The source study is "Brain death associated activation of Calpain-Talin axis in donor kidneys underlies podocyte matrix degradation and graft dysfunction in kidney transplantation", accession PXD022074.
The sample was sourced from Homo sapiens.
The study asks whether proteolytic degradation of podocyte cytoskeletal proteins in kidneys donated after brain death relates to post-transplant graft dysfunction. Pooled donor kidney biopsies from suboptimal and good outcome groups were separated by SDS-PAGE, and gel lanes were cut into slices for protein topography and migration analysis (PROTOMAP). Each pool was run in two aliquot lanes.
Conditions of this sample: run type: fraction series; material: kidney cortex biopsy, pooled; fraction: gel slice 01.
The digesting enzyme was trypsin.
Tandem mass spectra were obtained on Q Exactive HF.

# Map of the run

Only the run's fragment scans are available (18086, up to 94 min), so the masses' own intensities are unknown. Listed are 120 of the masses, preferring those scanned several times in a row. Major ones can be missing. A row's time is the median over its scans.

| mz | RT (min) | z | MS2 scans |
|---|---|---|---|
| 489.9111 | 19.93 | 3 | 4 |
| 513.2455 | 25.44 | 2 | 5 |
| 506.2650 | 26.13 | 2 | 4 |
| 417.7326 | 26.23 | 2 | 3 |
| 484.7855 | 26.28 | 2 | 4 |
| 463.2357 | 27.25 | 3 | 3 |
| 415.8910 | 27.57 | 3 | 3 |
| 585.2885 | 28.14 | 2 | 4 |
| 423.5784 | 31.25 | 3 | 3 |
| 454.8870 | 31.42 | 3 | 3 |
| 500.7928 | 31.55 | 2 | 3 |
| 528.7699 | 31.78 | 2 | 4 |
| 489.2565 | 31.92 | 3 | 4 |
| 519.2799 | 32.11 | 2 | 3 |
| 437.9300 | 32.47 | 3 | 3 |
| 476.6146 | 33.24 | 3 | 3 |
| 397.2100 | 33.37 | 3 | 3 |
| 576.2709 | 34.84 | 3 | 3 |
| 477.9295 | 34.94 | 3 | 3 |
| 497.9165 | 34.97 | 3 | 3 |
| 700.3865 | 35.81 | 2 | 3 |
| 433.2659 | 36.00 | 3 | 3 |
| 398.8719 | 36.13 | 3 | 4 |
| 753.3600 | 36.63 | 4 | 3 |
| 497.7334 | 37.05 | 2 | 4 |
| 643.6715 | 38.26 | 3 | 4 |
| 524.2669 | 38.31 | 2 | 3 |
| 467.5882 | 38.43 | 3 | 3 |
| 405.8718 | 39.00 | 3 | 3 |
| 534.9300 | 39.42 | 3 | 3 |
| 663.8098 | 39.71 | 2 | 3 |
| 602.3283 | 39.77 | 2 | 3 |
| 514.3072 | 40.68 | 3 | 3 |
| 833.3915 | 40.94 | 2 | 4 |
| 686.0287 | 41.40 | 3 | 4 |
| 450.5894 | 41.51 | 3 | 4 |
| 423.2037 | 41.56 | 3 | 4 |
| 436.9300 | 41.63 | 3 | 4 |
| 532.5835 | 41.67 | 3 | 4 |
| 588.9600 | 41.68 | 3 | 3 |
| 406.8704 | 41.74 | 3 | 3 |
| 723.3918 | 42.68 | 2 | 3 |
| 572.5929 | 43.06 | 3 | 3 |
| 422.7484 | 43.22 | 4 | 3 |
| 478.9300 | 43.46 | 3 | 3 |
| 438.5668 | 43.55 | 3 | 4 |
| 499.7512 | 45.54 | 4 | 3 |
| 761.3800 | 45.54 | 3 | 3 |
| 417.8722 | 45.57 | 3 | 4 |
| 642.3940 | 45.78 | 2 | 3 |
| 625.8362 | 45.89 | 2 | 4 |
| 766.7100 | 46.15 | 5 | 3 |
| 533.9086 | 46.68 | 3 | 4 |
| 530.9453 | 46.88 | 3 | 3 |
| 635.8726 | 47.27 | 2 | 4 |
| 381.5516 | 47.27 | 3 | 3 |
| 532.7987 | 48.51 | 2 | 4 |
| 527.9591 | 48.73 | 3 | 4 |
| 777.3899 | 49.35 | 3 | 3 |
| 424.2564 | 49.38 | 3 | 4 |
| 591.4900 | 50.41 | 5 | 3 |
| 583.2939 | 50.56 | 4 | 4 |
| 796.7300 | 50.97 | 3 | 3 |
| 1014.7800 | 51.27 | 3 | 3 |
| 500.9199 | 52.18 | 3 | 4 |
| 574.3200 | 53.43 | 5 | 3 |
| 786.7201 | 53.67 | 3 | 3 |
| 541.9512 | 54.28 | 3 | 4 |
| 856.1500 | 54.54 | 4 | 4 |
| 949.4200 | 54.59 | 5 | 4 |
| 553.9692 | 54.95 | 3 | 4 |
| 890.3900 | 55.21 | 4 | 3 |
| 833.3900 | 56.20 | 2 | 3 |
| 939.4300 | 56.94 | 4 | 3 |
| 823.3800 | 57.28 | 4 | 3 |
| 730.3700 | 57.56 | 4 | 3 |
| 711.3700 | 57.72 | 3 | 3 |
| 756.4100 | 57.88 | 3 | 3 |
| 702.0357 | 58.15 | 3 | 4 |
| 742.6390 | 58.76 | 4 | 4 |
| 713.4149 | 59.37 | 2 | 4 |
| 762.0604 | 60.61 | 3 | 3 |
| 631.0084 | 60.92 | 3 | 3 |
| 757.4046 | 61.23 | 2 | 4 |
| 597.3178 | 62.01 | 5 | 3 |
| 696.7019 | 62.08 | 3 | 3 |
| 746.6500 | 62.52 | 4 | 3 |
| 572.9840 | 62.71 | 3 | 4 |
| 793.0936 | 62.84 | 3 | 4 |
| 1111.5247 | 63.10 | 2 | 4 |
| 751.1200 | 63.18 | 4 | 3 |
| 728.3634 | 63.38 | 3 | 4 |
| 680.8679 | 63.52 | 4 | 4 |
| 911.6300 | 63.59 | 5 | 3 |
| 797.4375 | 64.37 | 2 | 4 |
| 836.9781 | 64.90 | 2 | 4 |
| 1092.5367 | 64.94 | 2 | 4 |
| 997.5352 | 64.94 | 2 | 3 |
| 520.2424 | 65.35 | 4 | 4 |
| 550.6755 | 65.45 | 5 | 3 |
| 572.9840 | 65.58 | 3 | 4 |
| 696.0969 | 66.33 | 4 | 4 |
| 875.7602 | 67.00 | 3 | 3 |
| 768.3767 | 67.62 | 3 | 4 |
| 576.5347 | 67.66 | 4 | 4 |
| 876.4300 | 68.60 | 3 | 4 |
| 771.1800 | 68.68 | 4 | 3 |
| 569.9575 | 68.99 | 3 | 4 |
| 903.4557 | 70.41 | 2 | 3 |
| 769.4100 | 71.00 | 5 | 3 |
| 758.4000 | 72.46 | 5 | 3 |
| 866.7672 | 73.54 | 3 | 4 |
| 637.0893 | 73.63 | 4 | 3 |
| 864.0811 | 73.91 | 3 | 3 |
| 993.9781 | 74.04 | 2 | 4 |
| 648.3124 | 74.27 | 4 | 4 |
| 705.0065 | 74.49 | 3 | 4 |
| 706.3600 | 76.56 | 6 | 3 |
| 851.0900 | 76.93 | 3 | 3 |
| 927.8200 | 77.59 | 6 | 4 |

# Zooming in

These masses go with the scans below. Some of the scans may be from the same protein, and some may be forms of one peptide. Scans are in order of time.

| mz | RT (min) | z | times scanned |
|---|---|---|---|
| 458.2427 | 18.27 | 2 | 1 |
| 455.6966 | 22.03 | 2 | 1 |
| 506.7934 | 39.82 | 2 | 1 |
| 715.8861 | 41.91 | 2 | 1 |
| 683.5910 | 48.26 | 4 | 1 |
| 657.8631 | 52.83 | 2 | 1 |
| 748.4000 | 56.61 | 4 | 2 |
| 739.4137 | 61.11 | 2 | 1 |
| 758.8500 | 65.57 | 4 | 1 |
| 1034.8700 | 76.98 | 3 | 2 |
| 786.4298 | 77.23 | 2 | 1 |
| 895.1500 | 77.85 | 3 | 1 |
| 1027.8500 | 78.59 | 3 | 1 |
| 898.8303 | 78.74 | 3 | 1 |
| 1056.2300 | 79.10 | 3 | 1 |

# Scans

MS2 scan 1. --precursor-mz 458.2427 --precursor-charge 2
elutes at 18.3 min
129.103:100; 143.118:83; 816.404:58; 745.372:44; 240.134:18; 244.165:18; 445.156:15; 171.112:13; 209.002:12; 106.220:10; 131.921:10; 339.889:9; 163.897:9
Candidate peptides:
1. VADEEKPK (prob. 90%)
Source protein: E3 ubiquitin-protein ligase UBR4 (UBR4, Q5T4S7)
Peak annotations:
* 244.165 = y2 +PK
* 745.372 = y6
* 816.404 = y7 +A
* 171.112 = b2 +VA
* 129.103 = y1-H2O
* 143.118 = a2
* 445.156 = int. ADEE

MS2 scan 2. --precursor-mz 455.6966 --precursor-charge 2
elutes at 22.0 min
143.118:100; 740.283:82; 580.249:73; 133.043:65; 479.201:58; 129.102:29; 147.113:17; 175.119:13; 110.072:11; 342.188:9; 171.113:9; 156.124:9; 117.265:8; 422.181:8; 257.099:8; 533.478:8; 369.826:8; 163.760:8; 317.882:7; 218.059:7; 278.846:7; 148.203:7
Candidate peptides:
1. GLC[Carbamidomethyl]TGC[Carbamidomethyl]SR (prob. 99%)
Source protein: E3 ubiquitin-protein ligase UBR4 (UBR4, Q5T4S7)
Peak annotations:
* 175.119 = y1 +R
* 422.181 = y3 +C[Carbamidomethyl]S
* 479.201 = y4 +G
* 580.249 = y5 +T
* 740.283 = y6 +C[Carbamidomethyl]
* 171.113 = b2 +GL
* 143.118 = a2
* 218.059 = int. GC[Carbamidomethyl]
* 133.043 = imm(C(cam))

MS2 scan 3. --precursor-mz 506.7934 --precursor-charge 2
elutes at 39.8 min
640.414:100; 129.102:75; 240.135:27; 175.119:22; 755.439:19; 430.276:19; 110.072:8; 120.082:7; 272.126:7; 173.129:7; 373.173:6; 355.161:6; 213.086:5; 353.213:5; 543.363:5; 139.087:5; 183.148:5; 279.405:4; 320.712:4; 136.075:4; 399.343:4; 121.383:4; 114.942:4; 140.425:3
Candidate peptides:
1. EKDPLAALR (prob. 99%)
Source protein: E3 ubiquitin-protein ligase UBR4 (UBR4, Q5T4S7)
Peak annotations:
* 175.119 = y1 +R
* 430.276 = y4 +AAL
* 543.363 = y5 +L
* 640.414 = y6 +P
* 320.712 = y6 2+
* 755.439 = y7 +D
* 373.173 = b3 +EKD
* 240.135 = b2-H2O
* 355.161 = b3-H2O
* 213.086 = int. DP

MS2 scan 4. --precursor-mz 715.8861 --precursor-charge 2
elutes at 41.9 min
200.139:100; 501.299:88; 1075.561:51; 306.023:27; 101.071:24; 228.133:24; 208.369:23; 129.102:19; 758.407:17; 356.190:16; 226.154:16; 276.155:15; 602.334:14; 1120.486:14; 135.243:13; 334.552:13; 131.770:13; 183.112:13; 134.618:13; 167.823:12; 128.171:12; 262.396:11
Candidate peptides:
1. NLQGFLEQPKEK (prob. 90%)
Source protein: E3 ubiquitin-protein ligase UBR4 (UBR4, Q5T4S7)
Peak annotations:
* 276.155 = y2 +EK
* 501.299 = y4 +PK
* 758.407 = y6 +EQ
* 1075.561 = y9 +GFL
* 602.334 = y10 2+ +Q
* 228.133 = b2 +NL
* 356.190 = b3 +Q
* 129.102 = y1-H2O
* 200.139 = a2
* 226.154 = int. PK
* 101.071 = imm(Q)

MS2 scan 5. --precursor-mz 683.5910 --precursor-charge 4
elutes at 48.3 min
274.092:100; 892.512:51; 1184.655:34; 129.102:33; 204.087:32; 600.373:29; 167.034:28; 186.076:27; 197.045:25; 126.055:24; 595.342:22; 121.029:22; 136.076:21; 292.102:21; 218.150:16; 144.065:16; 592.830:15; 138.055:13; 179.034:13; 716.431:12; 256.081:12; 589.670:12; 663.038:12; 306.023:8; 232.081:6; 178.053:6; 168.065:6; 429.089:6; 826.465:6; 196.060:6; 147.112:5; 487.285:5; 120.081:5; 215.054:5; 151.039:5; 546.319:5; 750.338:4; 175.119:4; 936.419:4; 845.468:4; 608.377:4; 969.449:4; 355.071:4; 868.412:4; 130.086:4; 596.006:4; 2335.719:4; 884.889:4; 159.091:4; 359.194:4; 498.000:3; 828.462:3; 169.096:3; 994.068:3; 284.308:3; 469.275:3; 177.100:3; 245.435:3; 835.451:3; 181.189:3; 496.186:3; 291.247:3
Candidate peptides:
1. KSATVIPEIEGIKAEAK + O-linked sugar of composition HexNAc1Hex1NeuAc2 (+947.323 Da) (site open) (prob. 90%)
Source protein: Versican core protein (VCAN, P13611)
Peak annotations:
* 147.112 = y1 +K
* 218.150 = y2 +A
* 546.319 = y5 +KAE
* 716.431 = y7 +GI
* 845.468 = y8 +E
* 1184.655 = y11 +PEI
* 592.830 = y11 2+
* 828.462 = y16 2+
* 487.285 = b5
* 600.373 = b6 +I
* 826.465 = b8 +PE
* 129.102 = y1-H2O
* 130.086 = y1-NH3
* 469.275 = b5-H2O
* 138.055 = HexNAc fragment
* 144.065 = HexNAc fragment
* 168.065 = HexNAc-2H2O
* 186.076 = HexNAc-H2O
* 204.087 = HexNAc
* 274.092 = NeuAc-H2O
* 292.102 = NeuAc
* 595.342 = Y0 3+
* 663.038 = Y1 3+
* 892.512 = Y0 2+
* 994.068 = Y1 2+
* 359.194 = int. SATV

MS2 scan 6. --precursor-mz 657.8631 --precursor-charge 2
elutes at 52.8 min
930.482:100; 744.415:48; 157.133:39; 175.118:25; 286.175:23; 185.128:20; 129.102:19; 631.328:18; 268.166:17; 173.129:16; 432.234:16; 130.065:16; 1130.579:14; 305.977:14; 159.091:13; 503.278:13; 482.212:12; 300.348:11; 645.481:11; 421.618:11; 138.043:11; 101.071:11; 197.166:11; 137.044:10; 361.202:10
Candidate peptides:
1. LATVGELQAAWR (prob. 99%)
Source protein: Versican core protein (VCAN, P13611)
Peak annotations:
* 175.118 = y1 +R
* 361.202 = y2 +W
* 432.234 = y3 +A
* 503.278 = y4 +A
* 631.328 = y5 +Q
* 744.415 = y6 +L
* 930.482 = y8 +GE
* 1130.579 = y10 +TV
* 185.128 = b2 +LA
* 286.175 = b3 +T
* 268.166 = b3-H2O
* 157.133 = a2
* 101.071 = imm(Q)
* 159.091 = imm(W)

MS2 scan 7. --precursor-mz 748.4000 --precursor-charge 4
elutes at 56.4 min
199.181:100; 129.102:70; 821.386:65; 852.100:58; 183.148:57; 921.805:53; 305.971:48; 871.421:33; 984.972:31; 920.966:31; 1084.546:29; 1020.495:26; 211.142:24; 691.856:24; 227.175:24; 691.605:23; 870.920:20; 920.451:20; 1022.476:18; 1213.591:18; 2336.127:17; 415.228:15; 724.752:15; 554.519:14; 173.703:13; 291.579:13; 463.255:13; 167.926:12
Candidate peptides: not identified

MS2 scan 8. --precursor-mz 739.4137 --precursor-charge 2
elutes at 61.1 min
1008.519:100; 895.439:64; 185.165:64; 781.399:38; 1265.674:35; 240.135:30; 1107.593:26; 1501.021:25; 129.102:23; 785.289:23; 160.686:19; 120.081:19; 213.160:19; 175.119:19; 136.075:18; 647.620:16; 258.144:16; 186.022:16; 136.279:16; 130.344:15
Candidate peptides:
1. LVGTVLNGYLC[Carbamidomethyl]LR (prob. 99%)
Source protein: E3 ubiquitin-protein ligase UBR4 (UBR4, Q5T4S7)
Peak annotations:
* 175.119 = y1 +R
* 781.399 = y6
* 895.439 = y7 +N
* 1008.519 = y8 +L
* 1107.593 = y9 +V
* 1265.674 = y11 +GT
* 213.160 = b2 +LV
* 185.165 = a2
* 240.135 = int. VGT-H2O
* 258.144 = int. VGT
* 136.075 = imm(Y)

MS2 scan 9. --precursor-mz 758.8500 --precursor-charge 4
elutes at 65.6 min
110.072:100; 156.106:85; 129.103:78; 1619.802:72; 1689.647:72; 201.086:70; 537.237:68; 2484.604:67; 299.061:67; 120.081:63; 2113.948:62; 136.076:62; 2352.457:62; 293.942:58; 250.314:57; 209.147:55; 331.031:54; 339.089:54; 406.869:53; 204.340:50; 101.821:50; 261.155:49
Candidate peptides: none found

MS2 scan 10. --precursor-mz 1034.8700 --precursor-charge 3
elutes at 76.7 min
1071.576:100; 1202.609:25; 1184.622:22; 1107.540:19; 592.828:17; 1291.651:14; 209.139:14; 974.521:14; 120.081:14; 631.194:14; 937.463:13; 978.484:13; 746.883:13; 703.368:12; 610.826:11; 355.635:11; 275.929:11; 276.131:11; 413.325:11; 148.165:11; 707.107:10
Candidate peptides:
1. YINRFQDAVLANSFFIMPATVADATAVR picked at isotope +1 (prob. 85%)
Source protein: E3 ubiquitin-protein ligase UBR4 (UBR4, Q5T4S7)
Peak annotations:
* 703.368 = y7
* 974.521 = y10 +ATV
* 1071.576 = y11 +P
* 1202.609 = y12 +M
* 937.463 = b7
* 1107.540 = b9 +AV
* 610.826 = b10 2+ +L
* 746.883 = b13 2+ +ANS
* 1184.622 = y12-H2O
* 276.131 = int. FQ
* 120.081 = imm(F)

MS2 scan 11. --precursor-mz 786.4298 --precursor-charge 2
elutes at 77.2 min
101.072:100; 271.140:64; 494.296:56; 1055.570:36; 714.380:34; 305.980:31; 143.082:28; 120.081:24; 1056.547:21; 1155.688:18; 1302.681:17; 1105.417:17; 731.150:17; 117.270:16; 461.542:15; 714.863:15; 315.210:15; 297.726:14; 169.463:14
Candidate peptides:
1. AAQFVDLLGYFSLK (prob. 90%)
Source protein: E3 ubiquitin-protein ligase UBR4 (UBR4, Q5T4S7)
Peak annotations:
* 494.296 = y4
* 714.380 = y6 +GY
* 1055.570 = y9 +DLL
* 143.082 = b2 +AA
* 271.140 = b3 +Q
* 101.072 = imm(Q)
* 120.081 = imm(F)

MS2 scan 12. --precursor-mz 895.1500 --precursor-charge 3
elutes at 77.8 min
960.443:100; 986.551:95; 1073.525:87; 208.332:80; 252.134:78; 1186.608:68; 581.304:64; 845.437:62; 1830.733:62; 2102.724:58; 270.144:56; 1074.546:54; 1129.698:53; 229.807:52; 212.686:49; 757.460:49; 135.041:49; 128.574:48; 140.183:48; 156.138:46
Candidate peptides:
1. SSEITKNLLPATLQLIDTYASFTR picked at isotope +1 (prob. 55%)
Source protein: E3 ubiquitin-protein ligase UBR4 (UBR4, Q5T4S7), if the peptide is right
Peak annotations:
* 581.304 = y5
* 960.443 = y8 +DTY
* 1073.525 = y9 +I
* 1186.608 = y10 +L
* 986.551 = b9
* 252.134 = int. PAT-H2O
* 270.144 = int. PAT

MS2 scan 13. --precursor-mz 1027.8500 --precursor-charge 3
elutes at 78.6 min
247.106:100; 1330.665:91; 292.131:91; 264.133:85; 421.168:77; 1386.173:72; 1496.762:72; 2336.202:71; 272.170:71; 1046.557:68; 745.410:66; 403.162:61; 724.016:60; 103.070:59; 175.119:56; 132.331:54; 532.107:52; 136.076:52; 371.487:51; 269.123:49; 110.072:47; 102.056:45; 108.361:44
Candidate peptides:
1. QYEPFYSSFVALSTHYITTVC[Carbamidomethyl]SLIPR picked at isotope +2 (prob. 60%)
Source protein: E3 ubiquitin-protein ligase UBR4 (UBR4, Q5T4S7), if the peptide is right
Peak annotations:
* 175.119 = y1 +R
* 272.170 = y2 +P
* 745.410 = y6
* 1046.557 = y9 +TTV
* 292.131 = b2 +QY
* 421.168 = b3 +E
* 1386.173 = y24-NH3 2+
* 403.162 = b3-H2O
* 264.133 = a2
* 102.056 = imm(E)
* 110.072 = imm(H)
* 136.076 = imm(Y)

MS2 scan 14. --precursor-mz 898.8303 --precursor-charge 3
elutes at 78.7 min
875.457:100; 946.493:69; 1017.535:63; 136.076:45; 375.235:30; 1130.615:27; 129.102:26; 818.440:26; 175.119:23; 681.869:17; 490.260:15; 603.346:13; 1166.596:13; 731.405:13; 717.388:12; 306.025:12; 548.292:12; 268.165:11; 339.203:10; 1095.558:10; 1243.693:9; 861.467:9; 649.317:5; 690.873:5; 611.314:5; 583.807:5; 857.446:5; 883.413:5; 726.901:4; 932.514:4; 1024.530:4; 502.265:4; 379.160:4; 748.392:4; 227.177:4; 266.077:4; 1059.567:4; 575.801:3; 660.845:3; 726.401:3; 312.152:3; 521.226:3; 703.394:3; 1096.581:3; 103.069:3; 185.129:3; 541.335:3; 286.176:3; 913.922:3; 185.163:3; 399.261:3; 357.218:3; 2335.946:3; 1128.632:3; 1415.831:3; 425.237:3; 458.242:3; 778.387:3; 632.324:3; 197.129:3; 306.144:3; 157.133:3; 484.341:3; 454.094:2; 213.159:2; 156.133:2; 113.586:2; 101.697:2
Candidate peptides:
1. LVKYDELYAALTALLAAGSQLDTVR (prob. 99%)
Source protein: E3 ubiquitin-protein ligase UBR4 (UBR4, Q5T4S7)
Peak annotations:
* 175.119 = y1 +R
* 375.235 = y3 +TV
* 490.260 = y4 +D
* 603.346 = y5 +L
* 731.405 = y6 +Q
* 818.440 = y7 +S
* 875.457 = y8 +G
* 946.493 = y9 +A
* 1017.535 = y10 +A
* 1130.615 = y11 +L
* 1243.693 = y12 +L
* 213.159 = b2 +LV
* 748.392 = b6
* 861.467 = b7 +L
* 1024.530 = b8 +Y
* 1095.558 = b9 +A
* 548.292 = b9 2+
* 1166.596 = b10 +A
* 583.807 = b10 2+
* 690.873 = b12 2+ +LT
* 726.401 = b13 2+ +A
* 357.218 = y3-H2O
* 857.446 = y8-H2O
* 681.869 = b12-H2O 2+
* 717.388 = b13-H2O 2+
* 185.163 = a2
* 157.133 = int. AL-CO
* 185.129 = int. AL
* 227.177 = int. LL
* 268.165 = int. ALT-H2O
* 286.176 = int. ALT
* 306.144 = int. YAA
* 399.261 = int. LTAL
* 521.226 = int. YDEL
* 136.076 = imm(Y)
* 726.901 = b13 2+ 13C

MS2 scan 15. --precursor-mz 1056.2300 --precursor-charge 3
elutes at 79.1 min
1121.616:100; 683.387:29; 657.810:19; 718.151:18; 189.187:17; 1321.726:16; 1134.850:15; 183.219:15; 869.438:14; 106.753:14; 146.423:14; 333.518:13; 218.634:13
Candidate peptides:
1. NGFHSLVIDVTM[Oxidation]ALDTLSLPVLEPLNPSR picked at isotope +2 (prob. 35%)
2. N[Deamidated]GFHSLVIDVTM[Oxidation]ALDTLSLPVLEPLNPSR picked at isotope +1 (prob. 25%)
Either deamidation, or the instrument picked a heavier isotope.
Source protein: E3 ubiquitin-protein ligase UBR4 (UBR4, Q5T4S7), if the peptide is right
Peak annotations, assuming the first:
* 683.387 = y6
* 1121.616 = y10
* 1321.726 = y12 +SL

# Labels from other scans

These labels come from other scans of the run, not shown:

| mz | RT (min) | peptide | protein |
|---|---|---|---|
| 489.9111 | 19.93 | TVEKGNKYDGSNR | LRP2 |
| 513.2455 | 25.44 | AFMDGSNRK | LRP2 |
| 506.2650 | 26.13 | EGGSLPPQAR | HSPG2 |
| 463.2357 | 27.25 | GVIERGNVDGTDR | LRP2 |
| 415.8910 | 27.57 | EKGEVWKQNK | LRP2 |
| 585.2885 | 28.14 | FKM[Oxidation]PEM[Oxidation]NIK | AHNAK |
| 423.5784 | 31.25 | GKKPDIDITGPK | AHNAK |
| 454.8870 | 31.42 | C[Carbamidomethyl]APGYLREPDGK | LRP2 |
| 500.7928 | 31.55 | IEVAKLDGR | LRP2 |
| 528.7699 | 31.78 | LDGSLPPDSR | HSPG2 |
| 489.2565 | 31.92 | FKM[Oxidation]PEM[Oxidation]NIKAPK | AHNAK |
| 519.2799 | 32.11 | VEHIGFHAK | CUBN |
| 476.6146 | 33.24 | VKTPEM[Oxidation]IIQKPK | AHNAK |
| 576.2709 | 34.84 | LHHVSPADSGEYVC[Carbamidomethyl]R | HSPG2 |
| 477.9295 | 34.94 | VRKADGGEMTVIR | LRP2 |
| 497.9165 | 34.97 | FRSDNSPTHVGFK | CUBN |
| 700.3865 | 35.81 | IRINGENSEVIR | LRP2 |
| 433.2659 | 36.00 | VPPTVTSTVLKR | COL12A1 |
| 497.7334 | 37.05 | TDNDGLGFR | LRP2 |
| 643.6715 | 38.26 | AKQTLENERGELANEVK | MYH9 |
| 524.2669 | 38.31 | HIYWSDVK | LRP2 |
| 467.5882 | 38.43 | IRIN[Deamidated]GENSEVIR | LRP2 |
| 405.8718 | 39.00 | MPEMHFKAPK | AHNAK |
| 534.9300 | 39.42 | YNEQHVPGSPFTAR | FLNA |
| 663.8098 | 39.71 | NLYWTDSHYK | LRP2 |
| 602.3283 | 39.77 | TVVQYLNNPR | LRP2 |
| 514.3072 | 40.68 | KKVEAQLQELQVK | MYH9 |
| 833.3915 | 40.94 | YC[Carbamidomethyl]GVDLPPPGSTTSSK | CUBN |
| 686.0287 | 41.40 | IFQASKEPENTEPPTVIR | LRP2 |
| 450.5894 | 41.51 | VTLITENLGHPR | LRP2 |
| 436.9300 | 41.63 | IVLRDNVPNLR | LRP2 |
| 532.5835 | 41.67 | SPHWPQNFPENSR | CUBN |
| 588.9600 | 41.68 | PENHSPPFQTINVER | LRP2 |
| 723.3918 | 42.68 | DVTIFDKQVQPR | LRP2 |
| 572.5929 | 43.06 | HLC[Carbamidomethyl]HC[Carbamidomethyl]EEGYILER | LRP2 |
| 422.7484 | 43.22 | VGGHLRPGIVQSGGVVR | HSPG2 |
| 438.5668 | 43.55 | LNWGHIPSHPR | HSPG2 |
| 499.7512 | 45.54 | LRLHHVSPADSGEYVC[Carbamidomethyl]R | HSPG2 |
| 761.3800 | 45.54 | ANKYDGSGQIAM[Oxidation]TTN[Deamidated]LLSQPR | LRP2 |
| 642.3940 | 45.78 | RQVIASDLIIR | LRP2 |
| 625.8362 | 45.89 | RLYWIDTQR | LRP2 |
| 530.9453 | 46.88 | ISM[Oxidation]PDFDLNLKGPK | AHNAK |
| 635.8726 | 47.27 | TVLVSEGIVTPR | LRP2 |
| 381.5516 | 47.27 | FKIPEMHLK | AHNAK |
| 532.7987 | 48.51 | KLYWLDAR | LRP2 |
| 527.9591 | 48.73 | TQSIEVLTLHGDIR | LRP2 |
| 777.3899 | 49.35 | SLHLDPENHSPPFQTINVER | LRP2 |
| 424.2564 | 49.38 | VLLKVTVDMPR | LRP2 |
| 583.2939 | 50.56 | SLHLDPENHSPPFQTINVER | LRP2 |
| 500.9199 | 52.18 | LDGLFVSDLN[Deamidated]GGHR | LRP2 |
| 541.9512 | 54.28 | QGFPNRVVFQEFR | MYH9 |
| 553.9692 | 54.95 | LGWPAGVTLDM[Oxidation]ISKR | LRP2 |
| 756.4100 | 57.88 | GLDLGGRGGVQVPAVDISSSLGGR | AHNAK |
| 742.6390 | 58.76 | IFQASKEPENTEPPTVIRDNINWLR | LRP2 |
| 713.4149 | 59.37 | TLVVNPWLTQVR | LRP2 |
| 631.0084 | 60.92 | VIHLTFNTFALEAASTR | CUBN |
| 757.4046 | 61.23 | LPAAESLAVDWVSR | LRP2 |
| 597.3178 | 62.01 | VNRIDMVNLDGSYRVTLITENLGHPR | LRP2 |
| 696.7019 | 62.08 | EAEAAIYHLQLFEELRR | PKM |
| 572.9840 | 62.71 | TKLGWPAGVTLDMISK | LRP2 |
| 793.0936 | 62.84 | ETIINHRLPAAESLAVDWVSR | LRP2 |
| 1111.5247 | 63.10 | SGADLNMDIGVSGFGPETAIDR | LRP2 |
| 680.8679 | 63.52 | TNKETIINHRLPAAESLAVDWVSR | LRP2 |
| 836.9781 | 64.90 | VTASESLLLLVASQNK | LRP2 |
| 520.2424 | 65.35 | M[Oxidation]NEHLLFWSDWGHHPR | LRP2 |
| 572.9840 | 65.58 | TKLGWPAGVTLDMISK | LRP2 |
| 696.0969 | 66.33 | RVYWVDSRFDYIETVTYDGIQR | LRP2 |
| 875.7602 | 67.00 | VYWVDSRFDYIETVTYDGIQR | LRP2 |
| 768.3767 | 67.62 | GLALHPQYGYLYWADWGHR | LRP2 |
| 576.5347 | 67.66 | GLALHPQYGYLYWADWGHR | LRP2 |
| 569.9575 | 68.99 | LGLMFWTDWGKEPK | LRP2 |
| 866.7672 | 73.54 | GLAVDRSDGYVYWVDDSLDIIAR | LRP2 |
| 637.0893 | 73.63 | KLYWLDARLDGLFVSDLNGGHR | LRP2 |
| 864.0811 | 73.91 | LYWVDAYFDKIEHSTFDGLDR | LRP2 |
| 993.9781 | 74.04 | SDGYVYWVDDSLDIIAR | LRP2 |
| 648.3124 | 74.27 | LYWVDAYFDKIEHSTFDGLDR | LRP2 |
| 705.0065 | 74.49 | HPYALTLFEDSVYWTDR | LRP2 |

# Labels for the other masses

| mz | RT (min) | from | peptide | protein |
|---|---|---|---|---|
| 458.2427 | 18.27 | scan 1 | VADEEKPK | UBR4 |
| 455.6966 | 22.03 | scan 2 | GLC[Carbamidomethyl]TGC[Carbamidomethyl]SR | UBR4 |
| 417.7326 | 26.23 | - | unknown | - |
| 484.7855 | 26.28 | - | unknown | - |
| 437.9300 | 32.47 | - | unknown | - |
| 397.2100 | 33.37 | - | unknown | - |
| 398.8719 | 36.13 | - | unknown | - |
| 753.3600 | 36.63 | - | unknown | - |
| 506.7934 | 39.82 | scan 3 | EKDPLAALR | UBR4 |
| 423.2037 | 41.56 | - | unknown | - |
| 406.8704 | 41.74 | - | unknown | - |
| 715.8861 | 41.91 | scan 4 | NLQGFLEQPKEK | UBR4 |
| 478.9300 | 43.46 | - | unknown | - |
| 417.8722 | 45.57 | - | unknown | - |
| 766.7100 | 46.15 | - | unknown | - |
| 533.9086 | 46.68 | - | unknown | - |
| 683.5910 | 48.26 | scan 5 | KSATVIPEIEGIKAEAK with O-linked sugar of composition HexNAc1Hex1NeuAc2 (+947.323 Da) (unlocalised) | VCAN |
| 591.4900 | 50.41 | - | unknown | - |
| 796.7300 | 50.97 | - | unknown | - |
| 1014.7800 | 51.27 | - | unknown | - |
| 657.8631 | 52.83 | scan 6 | LATVGELQAAWR | VCAN |
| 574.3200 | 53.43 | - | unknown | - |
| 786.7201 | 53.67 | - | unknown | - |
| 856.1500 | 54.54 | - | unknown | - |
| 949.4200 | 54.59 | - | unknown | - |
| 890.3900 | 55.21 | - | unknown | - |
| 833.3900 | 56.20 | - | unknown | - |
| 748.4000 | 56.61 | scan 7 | unknown | - |
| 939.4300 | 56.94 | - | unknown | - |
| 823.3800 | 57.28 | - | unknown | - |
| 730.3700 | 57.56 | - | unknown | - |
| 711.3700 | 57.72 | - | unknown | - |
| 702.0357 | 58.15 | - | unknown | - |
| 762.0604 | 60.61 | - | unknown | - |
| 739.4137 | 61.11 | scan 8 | LVGTVLNGYLC[Carbamidomethyl]LR | UBR4 |
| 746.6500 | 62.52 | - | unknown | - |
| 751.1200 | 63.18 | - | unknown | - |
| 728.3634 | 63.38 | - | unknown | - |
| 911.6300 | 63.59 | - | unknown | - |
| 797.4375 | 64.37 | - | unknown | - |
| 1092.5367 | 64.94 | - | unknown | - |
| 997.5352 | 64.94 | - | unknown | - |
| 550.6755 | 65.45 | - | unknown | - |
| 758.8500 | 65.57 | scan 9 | unknown | - |
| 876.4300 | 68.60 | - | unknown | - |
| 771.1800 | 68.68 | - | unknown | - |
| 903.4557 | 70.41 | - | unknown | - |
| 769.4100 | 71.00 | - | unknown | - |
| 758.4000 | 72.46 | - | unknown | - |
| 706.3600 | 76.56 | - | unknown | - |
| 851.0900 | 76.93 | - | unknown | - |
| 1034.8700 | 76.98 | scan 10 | YINRFQDAVLANSFFIMPATVADATAVR picked at isotope +1 | UBR4 |
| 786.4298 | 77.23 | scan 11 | AAQFVDLLGYFSLK | UBR4 |
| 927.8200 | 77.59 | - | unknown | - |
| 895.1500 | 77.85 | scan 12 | SSEITKNLLPATLQLIDTYASFTR picked at isotope +1 (uncertain) | UBR4, if the peptide is right |
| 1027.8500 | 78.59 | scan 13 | QYEPFYSSFVALSTHYITTVC[Carbamidomethyl]SLIPR picked at isotope +2 (uncertain) | UBR4, if the peptide is right |
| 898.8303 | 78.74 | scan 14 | LVKYDELYAALTALLAAGSQLDTVR | UBR4 |
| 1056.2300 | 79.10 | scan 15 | NGFHSLVIDVTM[Oxidation]ALDTLSLPVLEPLNPSR picked at isotope +2 (only a guess) | UBR4, if the peptide is right |

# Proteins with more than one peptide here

- Scans 1, 2, 3, 4, 8, 10, 11 and 14: 8 peptides of E3 ubiquitin-protein ligase UBR4 (UBR4, Q5T4S7). These scans cover residues 135-142, 269-296, 435-443, 960-984, 1777-1784, 3465-3478, 4262-4274 and 5013-5024 of its 5183 residues. Scans 12, 13 and 15 may belong here too.
- Scans 5 and 6: 2 peptides of Versican core protein (VCAN, P13611). These scans cover residues 277-288 and 2698-2714 of its 3396 residues.